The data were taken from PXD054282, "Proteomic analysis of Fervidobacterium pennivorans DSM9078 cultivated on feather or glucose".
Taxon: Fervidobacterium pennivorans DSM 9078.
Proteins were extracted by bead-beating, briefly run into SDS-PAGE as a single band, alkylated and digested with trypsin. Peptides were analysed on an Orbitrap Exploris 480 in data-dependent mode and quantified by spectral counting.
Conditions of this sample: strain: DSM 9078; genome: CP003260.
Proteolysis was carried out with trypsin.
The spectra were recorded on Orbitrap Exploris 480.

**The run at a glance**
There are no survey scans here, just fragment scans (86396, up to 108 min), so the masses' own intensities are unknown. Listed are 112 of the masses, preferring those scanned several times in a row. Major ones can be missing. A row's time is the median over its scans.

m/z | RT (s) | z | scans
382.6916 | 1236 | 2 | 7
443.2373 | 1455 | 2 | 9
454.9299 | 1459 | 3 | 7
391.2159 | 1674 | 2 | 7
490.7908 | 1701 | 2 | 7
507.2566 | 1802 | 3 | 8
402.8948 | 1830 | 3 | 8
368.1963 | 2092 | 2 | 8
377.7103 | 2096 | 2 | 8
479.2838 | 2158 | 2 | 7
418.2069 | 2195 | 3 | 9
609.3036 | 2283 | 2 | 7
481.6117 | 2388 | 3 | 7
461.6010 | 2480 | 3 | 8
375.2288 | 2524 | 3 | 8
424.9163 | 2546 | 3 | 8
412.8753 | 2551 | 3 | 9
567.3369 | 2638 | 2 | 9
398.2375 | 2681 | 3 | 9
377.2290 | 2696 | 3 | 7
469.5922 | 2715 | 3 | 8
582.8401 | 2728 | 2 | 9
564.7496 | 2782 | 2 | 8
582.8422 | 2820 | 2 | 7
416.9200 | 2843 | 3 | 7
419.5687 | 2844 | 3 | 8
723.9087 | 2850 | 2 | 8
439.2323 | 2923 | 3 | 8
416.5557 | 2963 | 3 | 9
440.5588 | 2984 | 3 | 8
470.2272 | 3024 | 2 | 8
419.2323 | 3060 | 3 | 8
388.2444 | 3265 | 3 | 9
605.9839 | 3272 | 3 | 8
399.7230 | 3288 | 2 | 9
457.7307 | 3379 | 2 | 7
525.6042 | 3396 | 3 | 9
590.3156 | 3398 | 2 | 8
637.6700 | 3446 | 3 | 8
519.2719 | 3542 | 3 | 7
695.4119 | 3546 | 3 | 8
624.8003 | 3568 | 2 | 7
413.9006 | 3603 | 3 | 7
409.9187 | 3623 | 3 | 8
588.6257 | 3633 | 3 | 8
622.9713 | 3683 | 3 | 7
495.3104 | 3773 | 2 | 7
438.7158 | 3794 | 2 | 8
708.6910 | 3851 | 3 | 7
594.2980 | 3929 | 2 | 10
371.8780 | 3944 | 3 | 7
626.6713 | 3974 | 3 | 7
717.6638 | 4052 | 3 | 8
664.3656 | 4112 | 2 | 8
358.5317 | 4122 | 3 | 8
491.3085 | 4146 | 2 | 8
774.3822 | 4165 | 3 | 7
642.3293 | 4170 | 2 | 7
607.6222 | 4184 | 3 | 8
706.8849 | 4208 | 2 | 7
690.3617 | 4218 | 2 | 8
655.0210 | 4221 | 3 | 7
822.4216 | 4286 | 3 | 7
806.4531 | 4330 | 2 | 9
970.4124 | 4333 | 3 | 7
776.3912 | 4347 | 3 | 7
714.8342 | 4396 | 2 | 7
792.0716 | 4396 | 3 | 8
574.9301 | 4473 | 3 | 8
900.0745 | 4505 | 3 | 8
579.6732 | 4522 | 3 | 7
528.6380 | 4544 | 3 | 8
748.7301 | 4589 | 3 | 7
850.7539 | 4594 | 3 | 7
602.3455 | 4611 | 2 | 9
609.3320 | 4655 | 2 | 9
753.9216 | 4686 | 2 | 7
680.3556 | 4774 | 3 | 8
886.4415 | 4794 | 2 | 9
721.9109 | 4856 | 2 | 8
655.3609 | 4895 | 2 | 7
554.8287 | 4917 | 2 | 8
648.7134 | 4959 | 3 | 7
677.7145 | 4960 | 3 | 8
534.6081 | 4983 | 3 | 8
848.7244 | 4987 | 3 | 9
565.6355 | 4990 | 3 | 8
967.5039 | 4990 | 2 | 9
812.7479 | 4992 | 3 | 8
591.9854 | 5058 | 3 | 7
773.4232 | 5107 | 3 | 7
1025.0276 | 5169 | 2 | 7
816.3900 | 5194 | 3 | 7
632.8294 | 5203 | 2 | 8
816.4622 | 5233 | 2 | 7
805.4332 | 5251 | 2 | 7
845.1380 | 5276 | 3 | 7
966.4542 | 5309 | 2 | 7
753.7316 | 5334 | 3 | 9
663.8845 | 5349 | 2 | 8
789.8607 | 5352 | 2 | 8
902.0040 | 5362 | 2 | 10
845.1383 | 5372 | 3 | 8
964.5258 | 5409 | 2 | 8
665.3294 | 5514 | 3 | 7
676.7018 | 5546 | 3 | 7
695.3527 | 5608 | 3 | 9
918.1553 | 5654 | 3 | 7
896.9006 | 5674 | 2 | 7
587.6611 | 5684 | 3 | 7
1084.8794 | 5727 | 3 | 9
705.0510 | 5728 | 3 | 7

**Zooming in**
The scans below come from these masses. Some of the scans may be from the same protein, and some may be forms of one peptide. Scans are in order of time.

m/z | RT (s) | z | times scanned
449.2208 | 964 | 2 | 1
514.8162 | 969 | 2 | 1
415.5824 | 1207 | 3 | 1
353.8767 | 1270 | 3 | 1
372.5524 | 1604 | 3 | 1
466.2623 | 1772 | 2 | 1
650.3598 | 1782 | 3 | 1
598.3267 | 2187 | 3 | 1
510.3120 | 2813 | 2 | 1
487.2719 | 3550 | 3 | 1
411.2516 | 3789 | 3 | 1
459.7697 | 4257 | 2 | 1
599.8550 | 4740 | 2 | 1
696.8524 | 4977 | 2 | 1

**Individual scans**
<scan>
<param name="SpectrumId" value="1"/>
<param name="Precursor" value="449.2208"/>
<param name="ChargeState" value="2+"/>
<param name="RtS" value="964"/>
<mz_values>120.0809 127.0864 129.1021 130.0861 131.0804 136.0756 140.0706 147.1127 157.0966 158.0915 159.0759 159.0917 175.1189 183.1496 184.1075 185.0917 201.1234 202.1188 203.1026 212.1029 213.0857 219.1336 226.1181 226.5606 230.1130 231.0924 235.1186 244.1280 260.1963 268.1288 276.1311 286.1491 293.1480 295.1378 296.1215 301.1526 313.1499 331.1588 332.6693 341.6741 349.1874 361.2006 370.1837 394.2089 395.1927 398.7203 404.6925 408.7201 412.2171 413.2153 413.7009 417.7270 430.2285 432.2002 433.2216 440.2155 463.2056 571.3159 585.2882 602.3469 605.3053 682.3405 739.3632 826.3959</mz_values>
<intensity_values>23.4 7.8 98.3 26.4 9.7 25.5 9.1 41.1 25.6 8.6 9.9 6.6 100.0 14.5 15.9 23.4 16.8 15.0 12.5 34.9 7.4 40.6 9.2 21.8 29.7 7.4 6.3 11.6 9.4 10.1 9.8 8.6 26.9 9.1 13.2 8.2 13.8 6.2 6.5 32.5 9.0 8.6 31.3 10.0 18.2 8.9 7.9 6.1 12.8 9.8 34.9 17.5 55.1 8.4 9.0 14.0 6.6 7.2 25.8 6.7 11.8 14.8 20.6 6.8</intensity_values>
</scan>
Matched peaks: 175.1189 y1; 361.2006 y2; 585.2882 y4; 293.1480 y4++; 682.3405 y5; 341.6741 y5++; 739.3632 y6; 370.1837 y6++; 826.3959 y7; 413.7009 y7++; 159.0759 b2; 313.1499 b4; 158.0915 y1-NH3; 332.6693 y5-H2O++; 404.6925 y7-H2O++; 295.1378 b4-H2O; 432.2002 b5-H2O; 131.0804 a2; 440.2155 p-H2O++; 159.0917 immonium W
Peptide candidates:
- ASGPHSWR (confidence 99%)
Protein: tRNA modification GTPase MnmE (mnmE, H9U9Y2)

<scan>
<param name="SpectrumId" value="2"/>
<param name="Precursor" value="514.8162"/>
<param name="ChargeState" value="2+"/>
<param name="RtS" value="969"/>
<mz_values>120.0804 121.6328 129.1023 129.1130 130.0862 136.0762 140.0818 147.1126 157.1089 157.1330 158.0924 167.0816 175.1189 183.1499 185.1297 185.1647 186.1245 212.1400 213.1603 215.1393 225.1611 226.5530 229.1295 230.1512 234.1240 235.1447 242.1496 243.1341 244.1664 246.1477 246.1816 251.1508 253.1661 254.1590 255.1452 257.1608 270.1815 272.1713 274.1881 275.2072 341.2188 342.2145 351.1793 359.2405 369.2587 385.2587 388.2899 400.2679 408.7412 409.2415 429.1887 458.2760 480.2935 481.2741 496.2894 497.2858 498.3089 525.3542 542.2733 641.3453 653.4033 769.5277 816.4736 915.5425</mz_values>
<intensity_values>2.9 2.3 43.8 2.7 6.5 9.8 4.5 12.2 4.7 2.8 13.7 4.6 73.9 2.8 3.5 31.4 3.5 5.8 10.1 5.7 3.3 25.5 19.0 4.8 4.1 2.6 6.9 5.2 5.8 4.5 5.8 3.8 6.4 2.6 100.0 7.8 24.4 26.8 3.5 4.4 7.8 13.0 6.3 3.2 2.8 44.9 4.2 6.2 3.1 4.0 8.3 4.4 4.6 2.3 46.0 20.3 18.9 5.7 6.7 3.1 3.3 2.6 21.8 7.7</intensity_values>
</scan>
Matched peaks: 147.1126 y1; 275.2072 y2; 388.2899 y3; 525.3542 y4; 653.4033 y5; 816.4736 y6; 408.7412 y6++; 915.5425 y7; 458.2760 y7++; 213.1603 b2; 641.3453 b5; 129.1023 y1-H2O; 130.0862 y1-NH3; 185.1647 a2; 136.0762 immonium Y
Peptide candidates:
- IVYQHLKK (confidence 99%)
Protein: tRNA modification GTPase MnmE (mnmE, H9U9Y2)

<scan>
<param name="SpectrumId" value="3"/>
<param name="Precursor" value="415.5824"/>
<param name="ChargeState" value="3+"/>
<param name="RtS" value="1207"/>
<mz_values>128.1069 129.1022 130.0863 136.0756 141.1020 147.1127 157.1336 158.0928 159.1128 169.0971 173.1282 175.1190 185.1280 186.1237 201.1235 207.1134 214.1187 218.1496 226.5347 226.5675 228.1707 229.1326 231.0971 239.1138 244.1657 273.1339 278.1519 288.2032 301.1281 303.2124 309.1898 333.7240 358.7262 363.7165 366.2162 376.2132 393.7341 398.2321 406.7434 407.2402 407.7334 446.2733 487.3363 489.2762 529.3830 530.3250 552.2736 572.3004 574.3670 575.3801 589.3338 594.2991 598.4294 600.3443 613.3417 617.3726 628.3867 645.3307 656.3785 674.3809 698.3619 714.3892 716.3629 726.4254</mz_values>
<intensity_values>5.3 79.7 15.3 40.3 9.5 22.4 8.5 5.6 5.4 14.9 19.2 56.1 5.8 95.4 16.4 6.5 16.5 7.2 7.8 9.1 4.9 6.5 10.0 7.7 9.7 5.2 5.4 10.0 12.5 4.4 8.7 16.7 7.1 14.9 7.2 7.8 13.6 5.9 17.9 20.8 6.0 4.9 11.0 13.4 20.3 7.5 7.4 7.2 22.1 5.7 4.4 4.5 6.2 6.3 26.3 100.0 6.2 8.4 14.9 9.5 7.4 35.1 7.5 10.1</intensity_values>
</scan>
Matched peaks: 147.1127 y1; 303.2124 y2; 487.3363 y4; 574.3670 y5; 186.1237 b2; 572.3004 b6; 129.1022 y1-H2O; 130.0863 y1-NH3; 169.0971 b2-NH3; 141.1020 b3-H2O++
Peptide candidates:
- GKLSGEVSAIRK (confidence 99%)
Protein: tRNA modification GTPase MnmE (mnmE, H9U9Y2)

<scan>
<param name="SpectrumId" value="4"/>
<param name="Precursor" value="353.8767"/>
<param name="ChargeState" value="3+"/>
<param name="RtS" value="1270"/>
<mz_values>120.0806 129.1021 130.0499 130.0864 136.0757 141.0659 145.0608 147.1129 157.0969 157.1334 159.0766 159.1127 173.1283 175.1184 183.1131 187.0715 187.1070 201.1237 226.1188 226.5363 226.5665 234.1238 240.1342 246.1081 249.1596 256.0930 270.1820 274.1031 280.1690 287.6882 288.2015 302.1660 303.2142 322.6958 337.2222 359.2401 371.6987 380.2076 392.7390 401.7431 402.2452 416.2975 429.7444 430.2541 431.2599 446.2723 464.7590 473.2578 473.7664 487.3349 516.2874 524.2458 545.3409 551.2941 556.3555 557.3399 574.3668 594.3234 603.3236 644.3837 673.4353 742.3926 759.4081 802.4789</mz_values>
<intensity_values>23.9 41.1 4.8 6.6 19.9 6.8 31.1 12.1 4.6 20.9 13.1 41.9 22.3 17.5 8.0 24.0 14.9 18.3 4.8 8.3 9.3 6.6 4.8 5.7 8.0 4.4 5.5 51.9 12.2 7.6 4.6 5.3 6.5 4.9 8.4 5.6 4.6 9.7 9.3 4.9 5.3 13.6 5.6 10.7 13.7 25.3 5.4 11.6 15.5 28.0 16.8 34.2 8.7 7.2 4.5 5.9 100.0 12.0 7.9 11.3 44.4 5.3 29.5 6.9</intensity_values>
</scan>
Against scan 3, the neutral mass is about 185.12 Da lighter. The peaks in common include that scan's y1, y2, y4 and y5.
Matched peaks: 147.1129 y1; 303.2142 y2; 416.2975 y3; 487.3349 y4; 574.3668 y5; 287.6882 y5++; 673.4353 y6; 337.2222 y6++; 802.4789 y7; 401.7431 y7++; 430.2541 y8++; 473.7664 y9++; 201.1237 b2; 129.1021 y1-H2O; 130.0864 y1-NH3; 556.3555 y5-H2O; 557.3399 y5-NH3; 392.7390 y7-H2O++; 183.1131 b2-H2O; 240.1342 b3-H2O; 173.1283 a2; 256.0930 internal SGE-H2O; 274.1031 internal SGE
Peptide candidates:
- LSGEVSAIRK (confidence 99%)
Protein: tRNA modification GTPase MnmE (mnmE, H9U9Y2)

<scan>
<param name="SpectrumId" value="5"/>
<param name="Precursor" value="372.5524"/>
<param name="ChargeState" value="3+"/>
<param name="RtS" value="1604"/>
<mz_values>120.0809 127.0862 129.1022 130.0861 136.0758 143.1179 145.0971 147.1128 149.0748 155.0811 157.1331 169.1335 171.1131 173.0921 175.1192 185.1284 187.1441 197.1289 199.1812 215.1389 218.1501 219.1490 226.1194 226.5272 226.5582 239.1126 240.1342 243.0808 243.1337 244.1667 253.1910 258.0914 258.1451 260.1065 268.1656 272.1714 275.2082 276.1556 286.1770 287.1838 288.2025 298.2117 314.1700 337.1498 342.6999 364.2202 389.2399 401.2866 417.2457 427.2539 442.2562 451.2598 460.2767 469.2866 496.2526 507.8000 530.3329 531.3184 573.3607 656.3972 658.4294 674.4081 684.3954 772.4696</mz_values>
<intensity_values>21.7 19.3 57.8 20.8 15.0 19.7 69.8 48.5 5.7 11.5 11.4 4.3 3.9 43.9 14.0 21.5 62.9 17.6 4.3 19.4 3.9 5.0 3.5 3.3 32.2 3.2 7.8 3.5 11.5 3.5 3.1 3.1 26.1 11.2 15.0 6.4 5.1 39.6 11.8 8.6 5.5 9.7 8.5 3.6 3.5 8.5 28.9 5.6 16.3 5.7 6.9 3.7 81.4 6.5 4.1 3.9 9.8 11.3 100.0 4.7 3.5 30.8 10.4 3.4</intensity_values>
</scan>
Matched peaks: 175.1192 y1; 417.2457 y3; 530.3329 y4; 658.4294 y5; 772.4696 y6; 451.2598 y7++; 507.8000 y8++; 215.1389 b2; 442.2562 y7-H2O++; 197.1289 b2-H2O; 187.1441 a2
Peptide candidates:
- TLENKIIER (confidence 90%)
Protein: tRNA modification GTPase MnmE (mnmE, H9U9Y2)

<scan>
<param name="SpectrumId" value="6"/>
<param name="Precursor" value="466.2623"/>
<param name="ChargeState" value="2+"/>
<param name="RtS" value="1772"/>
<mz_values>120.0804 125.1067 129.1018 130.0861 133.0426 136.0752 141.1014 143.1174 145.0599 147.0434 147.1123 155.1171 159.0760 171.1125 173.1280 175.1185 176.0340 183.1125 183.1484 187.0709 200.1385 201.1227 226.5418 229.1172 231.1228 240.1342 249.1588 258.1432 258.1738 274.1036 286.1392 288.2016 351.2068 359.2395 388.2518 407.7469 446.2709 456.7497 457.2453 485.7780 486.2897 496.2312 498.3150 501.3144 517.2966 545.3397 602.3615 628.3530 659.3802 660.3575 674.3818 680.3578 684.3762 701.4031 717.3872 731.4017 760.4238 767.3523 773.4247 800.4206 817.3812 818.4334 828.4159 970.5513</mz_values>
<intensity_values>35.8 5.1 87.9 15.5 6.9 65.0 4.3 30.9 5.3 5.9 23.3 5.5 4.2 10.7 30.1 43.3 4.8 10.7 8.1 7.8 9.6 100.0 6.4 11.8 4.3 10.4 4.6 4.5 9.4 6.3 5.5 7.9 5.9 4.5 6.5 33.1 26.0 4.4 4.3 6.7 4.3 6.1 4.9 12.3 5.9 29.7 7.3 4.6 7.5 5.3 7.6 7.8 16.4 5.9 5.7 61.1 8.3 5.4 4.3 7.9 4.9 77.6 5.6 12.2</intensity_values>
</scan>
Compared with scan 4, the neutral mass is about 128.10 Da lighter. Recurring here: that scan's b2. Shifted by that mass: scan 4's y2 to 175.1185 (y1 here), y3 to 288.2016 (y2 here), y4 to 359.2395 (y3 here), y5 to 446.2709 (y4 here), y6 to 545.3397 (y5 here).
Matched peaks: 175.1185 y1; 288.2016 y2; 359.2395 y3; 446.2709 y4; 545.3397 y5; 674.3818 y6; 731.4017 y7; 818.4334 y8; 201.1227 b2; 258.1432 b3; 800.4206 y8-H2O; 183.1125 b2-H2O; 240.1342 b3-H2O; 173.1280 a2; 145.0599 internal SG; 159.0760 internal SA; 187.0709 internal GE; 229.1172 internal EV; 274.1036 internal SGE; 286.1392 internal GEV
Peptide candidates:
- LSGEVSAIR (confidence 99%)
Protein: tRNA modification GTPase MnmE (mnmE, H9U9Y2)

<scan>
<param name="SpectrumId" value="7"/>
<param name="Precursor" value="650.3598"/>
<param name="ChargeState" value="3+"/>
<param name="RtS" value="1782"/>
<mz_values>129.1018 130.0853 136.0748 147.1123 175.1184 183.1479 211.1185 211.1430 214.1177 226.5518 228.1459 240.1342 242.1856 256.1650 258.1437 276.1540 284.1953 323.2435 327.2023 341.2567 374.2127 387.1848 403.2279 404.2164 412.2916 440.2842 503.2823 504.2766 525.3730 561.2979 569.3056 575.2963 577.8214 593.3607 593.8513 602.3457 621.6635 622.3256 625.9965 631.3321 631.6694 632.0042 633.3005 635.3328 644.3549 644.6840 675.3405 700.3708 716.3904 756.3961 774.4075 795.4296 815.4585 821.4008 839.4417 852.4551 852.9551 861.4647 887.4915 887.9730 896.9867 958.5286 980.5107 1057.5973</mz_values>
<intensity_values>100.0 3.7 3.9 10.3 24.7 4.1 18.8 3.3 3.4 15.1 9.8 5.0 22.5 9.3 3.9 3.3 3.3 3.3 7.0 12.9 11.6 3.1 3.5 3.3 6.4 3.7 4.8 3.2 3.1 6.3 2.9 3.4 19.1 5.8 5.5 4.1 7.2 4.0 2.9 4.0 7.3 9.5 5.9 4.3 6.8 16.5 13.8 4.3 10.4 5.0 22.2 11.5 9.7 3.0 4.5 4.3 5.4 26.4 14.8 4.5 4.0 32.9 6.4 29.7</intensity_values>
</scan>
Matched peaks: 175.1184 y1; 577.8214 y10++; 635.3328 y11++; 756.3961 y13++; 861.4647 y15++; 228.1459 b2; 795.4296 b7; 852.4551 b8; 980.5107 b9; 887.9730 b16++; 839.4417 y7-NH3; 569.3056 y10-NH3++; 852.9551 y15-NH3++; 211.1185 b2-NH3; 700.3708 b13-NH3++; 644.3549 p-H2O+++; 644.6840 p-NH3+++
Peptide candidates:
- ARPLIEDGQLSHVTTRR (confidence 90%)
Protein: tRNA modification GTPase MnmE (mnmE, H9U9Y2)

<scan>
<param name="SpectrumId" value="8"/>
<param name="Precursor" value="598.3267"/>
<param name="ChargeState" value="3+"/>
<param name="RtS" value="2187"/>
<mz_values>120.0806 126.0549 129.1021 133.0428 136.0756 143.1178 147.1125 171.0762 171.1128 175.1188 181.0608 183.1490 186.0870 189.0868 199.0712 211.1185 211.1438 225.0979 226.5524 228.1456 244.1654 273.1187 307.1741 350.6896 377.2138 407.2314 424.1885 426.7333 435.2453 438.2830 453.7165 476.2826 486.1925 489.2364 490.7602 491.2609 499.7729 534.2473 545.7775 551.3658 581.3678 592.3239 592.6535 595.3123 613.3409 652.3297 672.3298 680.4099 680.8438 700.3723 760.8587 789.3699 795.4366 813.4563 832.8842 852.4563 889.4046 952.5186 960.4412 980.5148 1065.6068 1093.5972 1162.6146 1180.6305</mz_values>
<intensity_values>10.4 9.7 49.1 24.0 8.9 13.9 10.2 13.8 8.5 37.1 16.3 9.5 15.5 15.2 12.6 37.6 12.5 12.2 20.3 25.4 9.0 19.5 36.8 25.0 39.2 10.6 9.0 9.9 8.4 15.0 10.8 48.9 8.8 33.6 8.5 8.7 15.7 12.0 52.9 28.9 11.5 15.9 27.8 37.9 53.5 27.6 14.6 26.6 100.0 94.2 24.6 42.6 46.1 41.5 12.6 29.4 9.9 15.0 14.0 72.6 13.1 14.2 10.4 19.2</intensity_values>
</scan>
Against scan 7, this peptide measures about 156.10 Da lighter. Shared peaks include that scan's b2, b7, b8, b9 and y1. Moved by the same mass, divided by the ion's charge: scan 7's y10++ to 499.7729 (y9++ here).
Matched peaks: 175.1188 y1; 377.2138 y3; 476.2826 y4; 613.3409 y5; 307.1741 y5++; 700.3723 y6; 350.6896 y6++; 813.4563 y7; 407.2314 y7++; 499.7729 y9++; 228.1456 b2; 438.2830 b4; 551.3658 b5; 680.4099 b6; 795.4366 b7; 852.4563 b8; 426.7333 b8++; 980.5148 b9; 490.7602 b9++; 1093.5972 b10; 1180.6305 b11; 491.2609 y9-NH3++; 211.1185 b2-NH3; 1162.6146 b11-H2O; 952.5186 a9; 1065.6068 a10; 592.3239 p-H2O+++; 592.6535 p-NH3+++; 183.1490 internal PL-CO; 186.0870 internal GQ; 211.1438 internal PL; 225.0979 internal SH
Peptide candidates:
- ARPLIEDGQLSHVTTR (confidence 99%)
Protein: tRNA modification GTPase MnmE (mnmE, H9U9Y2)

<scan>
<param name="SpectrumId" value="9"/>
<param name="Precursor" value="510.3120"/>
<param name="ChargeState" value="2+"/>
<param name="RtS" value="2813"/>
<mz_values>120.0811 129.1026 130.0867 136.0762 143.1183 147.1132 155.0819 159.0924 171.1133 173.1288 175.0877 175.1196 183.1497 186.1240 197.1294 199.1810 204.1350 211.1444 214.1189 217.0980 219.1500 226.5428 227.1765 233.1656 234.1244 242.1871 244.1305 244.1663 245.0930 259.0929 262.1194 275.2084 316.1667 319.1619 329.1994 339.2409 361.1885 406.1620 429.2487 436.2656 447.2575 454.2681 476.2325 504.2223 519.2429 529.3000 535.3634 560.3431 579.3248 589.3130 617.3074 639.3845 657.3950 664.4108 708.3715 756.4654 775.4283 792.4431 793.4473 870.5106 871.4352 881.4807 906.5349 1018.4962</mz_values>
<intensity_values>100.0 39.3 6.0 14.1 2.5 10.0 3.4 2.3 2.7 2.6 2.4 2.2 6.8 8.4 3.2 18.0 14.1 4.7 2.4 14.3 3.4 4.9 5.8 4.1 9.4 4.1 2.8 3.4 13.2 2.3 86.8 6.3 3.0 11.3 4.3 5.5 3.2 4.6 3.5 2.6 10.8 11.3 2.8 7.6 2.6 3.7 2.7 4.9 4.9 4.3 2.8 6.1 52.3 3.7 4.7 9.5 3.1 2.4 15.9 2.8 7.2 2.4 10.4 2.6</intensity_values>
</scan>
Matched peaks: 147.1132 y1; 275.2084 y2; 535.3634 y4; 664.4108 y5; 793.4473 y6; 906.5349 y7; 227.1765 b2; 129.1026 y1-H2O; 130.0867 y1-NH3; 775.4283 y6-H2O; 199.1810 a2; 406.1620 internal EEF; 120.0811 immonium F
Peptide candidates:
- ILEEFIKK (confidence 99%)
Protein: tRNA modification GTPase MnmE (mnmE, H9U9Y2)

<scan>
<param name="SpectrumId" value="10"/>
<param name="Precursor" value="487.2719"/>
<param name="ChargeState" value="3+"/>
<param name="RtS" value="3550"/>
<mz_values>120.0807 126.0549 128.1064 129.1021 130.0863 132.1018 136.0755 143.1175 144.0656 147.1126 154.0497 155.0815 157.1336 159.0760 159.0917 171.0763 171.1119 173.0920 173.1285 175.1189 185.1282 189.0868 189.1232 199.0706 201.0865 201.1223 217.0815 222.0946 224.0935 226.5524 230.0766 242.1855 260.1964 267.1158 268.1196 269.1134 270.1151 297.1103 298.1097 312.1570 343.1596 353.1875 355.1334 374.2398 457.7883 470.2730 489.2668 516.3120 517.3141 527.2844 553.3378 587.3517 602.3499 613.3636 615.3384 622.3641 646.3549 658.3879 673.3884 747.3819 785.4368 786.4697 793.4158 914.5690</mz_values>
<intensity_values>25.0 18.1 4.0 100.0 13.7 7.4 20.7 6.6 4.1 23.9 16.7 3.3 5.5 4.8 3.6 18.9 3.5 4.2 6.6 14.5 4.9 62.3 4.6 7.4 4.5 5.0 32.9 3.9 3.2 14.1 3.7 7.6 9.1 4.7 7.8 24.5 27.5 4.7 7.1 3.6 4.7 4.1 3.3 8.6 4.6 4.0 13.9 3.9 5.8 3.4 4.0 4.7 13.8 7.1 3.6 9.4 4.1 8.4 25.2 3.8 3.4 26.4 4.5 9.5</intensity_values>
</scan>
Matched peaks: 147.1126 y1; 260.1964 y2; 374.2398 y3; 489.2668 y4; 602.3499 y5; 673.3884 y6; 786.4697 y7; 914.5690 y8; 457.7883 y8++; 622.3641 y11++; 217.0815 b2; 129.1021 y1-H2O; 130.0863 y1-NH3; 242.1855 y2-H2O; 613.3636 y11-H2O++; 199.0706 b2-H2O; 189.0868 a2; 343.1596 internal IDN
Peptide candidates:
- SEESLKLAIDNLK (confidence 99%)
Protein: tRNA modification GTPase MnmE (mnmE, H9U9Y2)

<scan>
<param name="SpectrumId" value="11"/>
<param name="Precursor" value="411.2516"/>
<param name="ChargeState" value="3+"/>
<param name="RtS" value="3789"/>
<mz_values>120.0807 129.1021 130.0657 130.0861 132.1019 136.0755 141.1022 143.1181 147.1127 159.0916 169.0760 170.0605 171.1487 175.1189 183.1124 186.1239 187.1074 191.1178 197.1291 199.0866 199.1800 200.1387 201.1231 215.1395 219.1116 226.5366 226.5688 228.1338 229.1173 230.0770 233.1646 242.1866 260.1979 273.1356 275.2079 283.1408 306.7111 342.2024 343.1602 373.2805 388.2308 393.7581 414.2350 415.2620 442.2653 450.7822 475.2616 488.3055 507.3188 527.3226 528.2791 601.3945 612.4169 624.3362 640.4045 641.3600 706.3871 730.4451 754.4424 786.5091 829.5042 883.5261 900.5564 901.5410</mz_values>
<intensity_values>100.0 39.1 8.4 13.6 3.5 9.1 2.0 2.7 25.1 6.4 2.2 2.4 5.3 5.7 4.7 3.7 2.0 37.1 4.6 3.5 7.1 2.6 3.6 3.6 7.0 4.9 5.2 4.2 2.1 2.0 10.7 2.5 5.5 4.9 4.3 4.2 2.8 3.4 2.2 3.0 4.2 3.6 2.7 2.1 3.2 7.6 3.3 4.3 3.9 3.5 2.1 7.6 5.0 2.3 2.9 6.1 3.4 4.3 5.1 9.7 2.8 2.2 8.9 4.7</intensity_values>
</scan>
Matched peaks: 147.1127 y1; 260.1979 y2; 373.2805 y3; 488.3055 y4; 601.3945 y5; 786.5091 y7; 393.7581 y7++; 900.5564 y8; 450.7822 y8++; 507.3188 y9++; 219.1116 b2; 129.1021 y1-H2O; 130.0861 y1-NH3; 242.1866 y2-H2O; 883.5261 y8-NH3; 442.2653 y8-NH3++; 191.1178 a2; 186.1239 internal GK; 200.1387 internal LN-CO; 201.1231 internal ID-CO; 228.1338 internal LN; 229.1173 internal ID; 342.2024 internal IDL; 414.2350 internal GKID; 120.0807 immonium F
Peptide candidates:
- AFLNGKIDLIK (confidence 99%)
Protein: tRNA modification GTPase MnmE (mnmE, H9U9Y2)

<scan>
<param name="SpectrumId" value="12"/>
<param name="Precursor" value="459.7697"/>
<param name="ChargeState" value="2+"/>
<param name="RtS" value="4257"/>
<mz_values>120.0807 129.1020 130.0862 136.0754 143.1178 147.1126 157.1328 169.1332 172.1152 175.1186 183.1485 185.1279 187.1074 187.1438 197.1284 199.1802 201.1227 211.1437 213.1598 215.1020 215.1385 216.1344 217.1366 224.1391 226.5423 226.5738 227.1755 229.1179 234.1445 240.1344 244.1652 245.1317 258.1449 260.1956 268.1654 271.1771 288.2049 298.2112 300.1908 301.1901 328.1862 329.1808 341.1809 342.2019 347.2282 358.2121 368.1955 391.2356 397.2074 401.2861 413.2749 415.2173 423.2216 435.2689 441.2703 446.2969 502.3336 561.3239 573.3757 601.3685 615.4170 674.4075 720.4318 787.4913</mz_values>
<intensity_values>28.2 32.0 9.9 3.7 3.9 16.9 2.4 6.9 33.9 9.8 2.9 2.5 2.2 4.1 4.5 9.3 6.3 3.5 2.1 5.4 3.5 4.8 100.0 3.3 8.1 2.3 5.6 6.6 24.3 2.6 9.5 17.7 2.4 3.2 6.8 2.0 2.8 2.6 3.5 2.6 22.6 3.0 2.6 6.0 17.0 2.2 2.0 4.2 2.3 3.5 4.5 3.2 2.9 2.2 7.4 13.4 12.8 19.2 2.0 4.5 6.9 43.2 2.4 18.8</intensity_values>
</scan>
Matched peaks: 147.1126 y1; 234.1445 y2; 347.2282 y3; 446.2969 y4; 561.3239 y5; 674.4075 y6; 787.4913 y7; 245.1317 b2; 358.2121 b3; 129.1020 y1-H2O; 130.0862 y1-NH3; 216.1344 y2-H2O; 215.1385 y4-NH3++; 217.1366 a2; 187.1074 internal DV-CO; 199.1802 internal LI-CO; 201.1227 internal LS; 213.1598 internal VL; 215.1020 internal DV; 227.1755 internal LI; 229.1179 internal ID; 300.1908 internal VLS; 328.1862 internal IDV; 342.2019 internal LID; 415.2173 internal DVLS; 441.2703 internal LIDV
Peptide candidates:
- MLIDVLSK (confidence 99%)
Protein: tRNA modification GTPase MnmE (mnmE, H9U9Y2)

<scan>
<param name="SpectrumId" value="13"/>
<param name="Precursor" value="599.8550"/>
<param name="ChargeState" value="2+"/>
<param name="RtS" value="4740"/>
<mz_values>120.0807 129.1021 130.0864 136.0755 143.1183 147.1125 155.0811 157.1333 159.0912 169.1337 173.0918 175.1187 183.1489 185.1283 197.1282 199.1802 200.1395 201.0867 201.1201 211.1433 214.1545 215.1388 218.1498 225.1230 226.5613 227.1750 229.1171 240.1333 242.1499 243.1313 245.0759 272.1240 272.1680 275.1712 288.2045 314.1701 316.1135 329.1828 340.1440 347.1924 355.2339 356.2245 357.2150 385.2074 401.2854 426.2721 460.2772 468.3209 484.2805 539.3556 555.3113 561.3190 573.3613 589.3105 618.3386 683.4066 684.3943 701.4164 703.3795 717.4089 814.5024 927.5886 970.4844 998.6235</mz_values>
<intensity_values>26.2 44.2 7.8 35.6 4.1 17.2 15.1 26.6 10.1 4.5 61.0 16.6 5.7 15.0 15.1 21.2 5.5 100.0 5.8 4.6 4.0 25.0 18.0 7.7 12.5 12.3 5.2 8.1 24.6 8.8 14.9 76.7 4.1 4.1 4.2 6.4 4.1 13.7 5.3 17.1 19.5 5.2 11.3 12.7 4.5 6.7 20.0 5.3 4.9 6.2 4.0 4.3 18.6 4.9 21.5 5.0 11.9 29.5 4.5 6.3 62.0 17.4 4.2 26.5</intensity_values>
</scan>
Matched peaks: 147.1125 y1; 218.1498 y2; 347.1924 y3; 460.2772 y4; 573.3613 y5; 701.4164 y6; 814.5024 y7; 927.5886 y8; 998.6235 y9; 201.0867 b2; 272.1240 b3; 385.2074 b4; 129.1021 y1-H2O; 130.0864 y1-NH3; 200.1395 y2-H2O; 329.1828 y3-H2O; 683.4066 y6-H2O; 684.3943 y6-NH3; 173.0918 a2; 357.2150 a4; 157.1333 internal AI-CO; 185.1283 internal AI; 199.1802 internal IL-CO; 214.1545 internal LQ-CO; 227.1750 internal IL; 242.1499 internal LQ; 314.1701 internal EAI; 355.2339 internal ILQ; 426.2721 internal AILQ; 468.3209 internal ILQI
Peptide candidates:
- AEAILQIIEAK (confidence 99%)
Protein: tRNA modification GTPase MnmE (mnmE, H9U9Y2)

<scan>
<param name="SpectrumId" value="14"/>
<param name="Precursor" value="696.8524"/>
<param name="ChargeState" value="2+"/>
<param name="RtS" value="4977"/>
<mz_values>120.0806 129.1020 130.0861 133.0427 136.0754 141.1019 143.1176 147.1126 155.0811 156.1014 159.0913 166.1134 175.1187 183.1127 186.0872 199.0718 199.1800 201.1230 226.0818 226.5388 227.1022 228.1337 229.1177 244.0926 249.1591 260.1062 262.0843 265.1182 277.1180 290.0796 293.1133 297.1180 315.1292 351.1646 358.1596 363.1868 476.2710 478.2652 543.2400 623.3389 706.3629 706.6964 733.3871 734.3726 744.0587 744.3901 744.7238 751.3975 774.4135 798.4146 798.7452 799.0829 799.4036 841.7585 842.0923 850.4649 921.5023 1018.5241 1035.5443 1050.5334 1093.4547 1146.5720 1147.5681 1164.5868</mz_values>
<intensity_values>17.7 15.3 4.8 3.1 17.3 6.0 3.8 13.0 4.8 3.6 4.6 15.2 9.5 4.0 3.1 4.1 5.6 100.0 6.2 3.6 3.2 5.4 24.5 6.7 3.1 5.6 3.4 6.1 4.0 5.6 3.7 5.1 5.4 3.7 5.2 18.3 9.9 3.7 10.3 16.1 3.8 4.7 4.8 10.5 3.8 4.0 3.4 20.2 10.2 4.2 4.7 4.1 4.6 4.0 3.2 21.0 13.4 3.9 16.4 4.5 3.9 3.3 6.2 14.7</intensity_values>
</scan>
Matched peaks: 147.1126 y1; 363.1868 y3; 476.2710 y4; 623.3389 y5; 751.3975 y6; 850.4649 y7; 921.5023 y8; 1035.5443 y9; 1164.5868 y10; 229.1177 b2; 358.1596 b3; 543.2400 b5; 129.1020 y1-H2O; 130.0861 y1-NH3; 733.3871 y6-H2O; 734.3726 y6-NH3; 1018.5241 y9-NH3; 1146.5720 y10-H2O; 1147.5681 y10-NH3; 201.1230 a2; 186.0872 internal NA; 226.0818 internal EN-H2O; 228.1337 internal VQ; 244.0926 internal EN; 297.1180 internal ENA-H2O; 315.1292 internal ENA; 120.0806 immonium F
Peptide candidates:
- DIENAVQFLSEK (confidence 99%)
Protein: tRNA modification GTPase MnmE (mnmE, H9U9Y2)

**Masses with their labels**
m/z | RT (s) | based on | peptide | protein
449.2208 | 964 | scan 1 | ASGPHSWR | mnmE
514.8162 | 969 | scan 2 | IVYQHLKK | mnmE
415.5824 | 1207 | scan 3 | GKLSGEVSAIRK | mnmE
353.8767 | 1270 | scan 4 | LSGEVSAIRK | mnmE
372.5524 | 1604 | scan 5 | TLENKIIER | mnmE
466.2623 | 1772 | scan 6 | LSGEVSAIR | mnmE
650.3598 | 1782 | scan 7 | ARPLIEDGQLSHVTTRR | mnmE
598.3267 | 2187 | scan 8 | ARPLIEDGQLSHVTTR | mnmE
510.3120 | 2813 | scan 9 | ILEEFIKK | mnmE
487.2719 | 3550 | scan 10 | SEESLKLAIDNLK | mnmE
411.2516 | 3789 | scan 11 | AFLNGKIDLIK | mnmE
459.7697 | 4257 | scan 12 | MLIDVLSK | mnmE
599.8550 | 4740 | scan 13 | AEAILQIIEAK | mnmE
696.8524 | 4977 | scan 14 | DIENAVQFLSEK | mnmE

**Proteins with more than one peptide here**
- Scans 1, 2, 3, 4, 5, 6, 7, 8, 9, 10, 11, 12, 13 and 14: 14 peptides of tRNA modification GTPase MnmE (mnmE, H9U9Y2). These scans cover residues 86-93, 156-163, 177-231, 252-263, 420-445 and 452-459 of its 508 residues.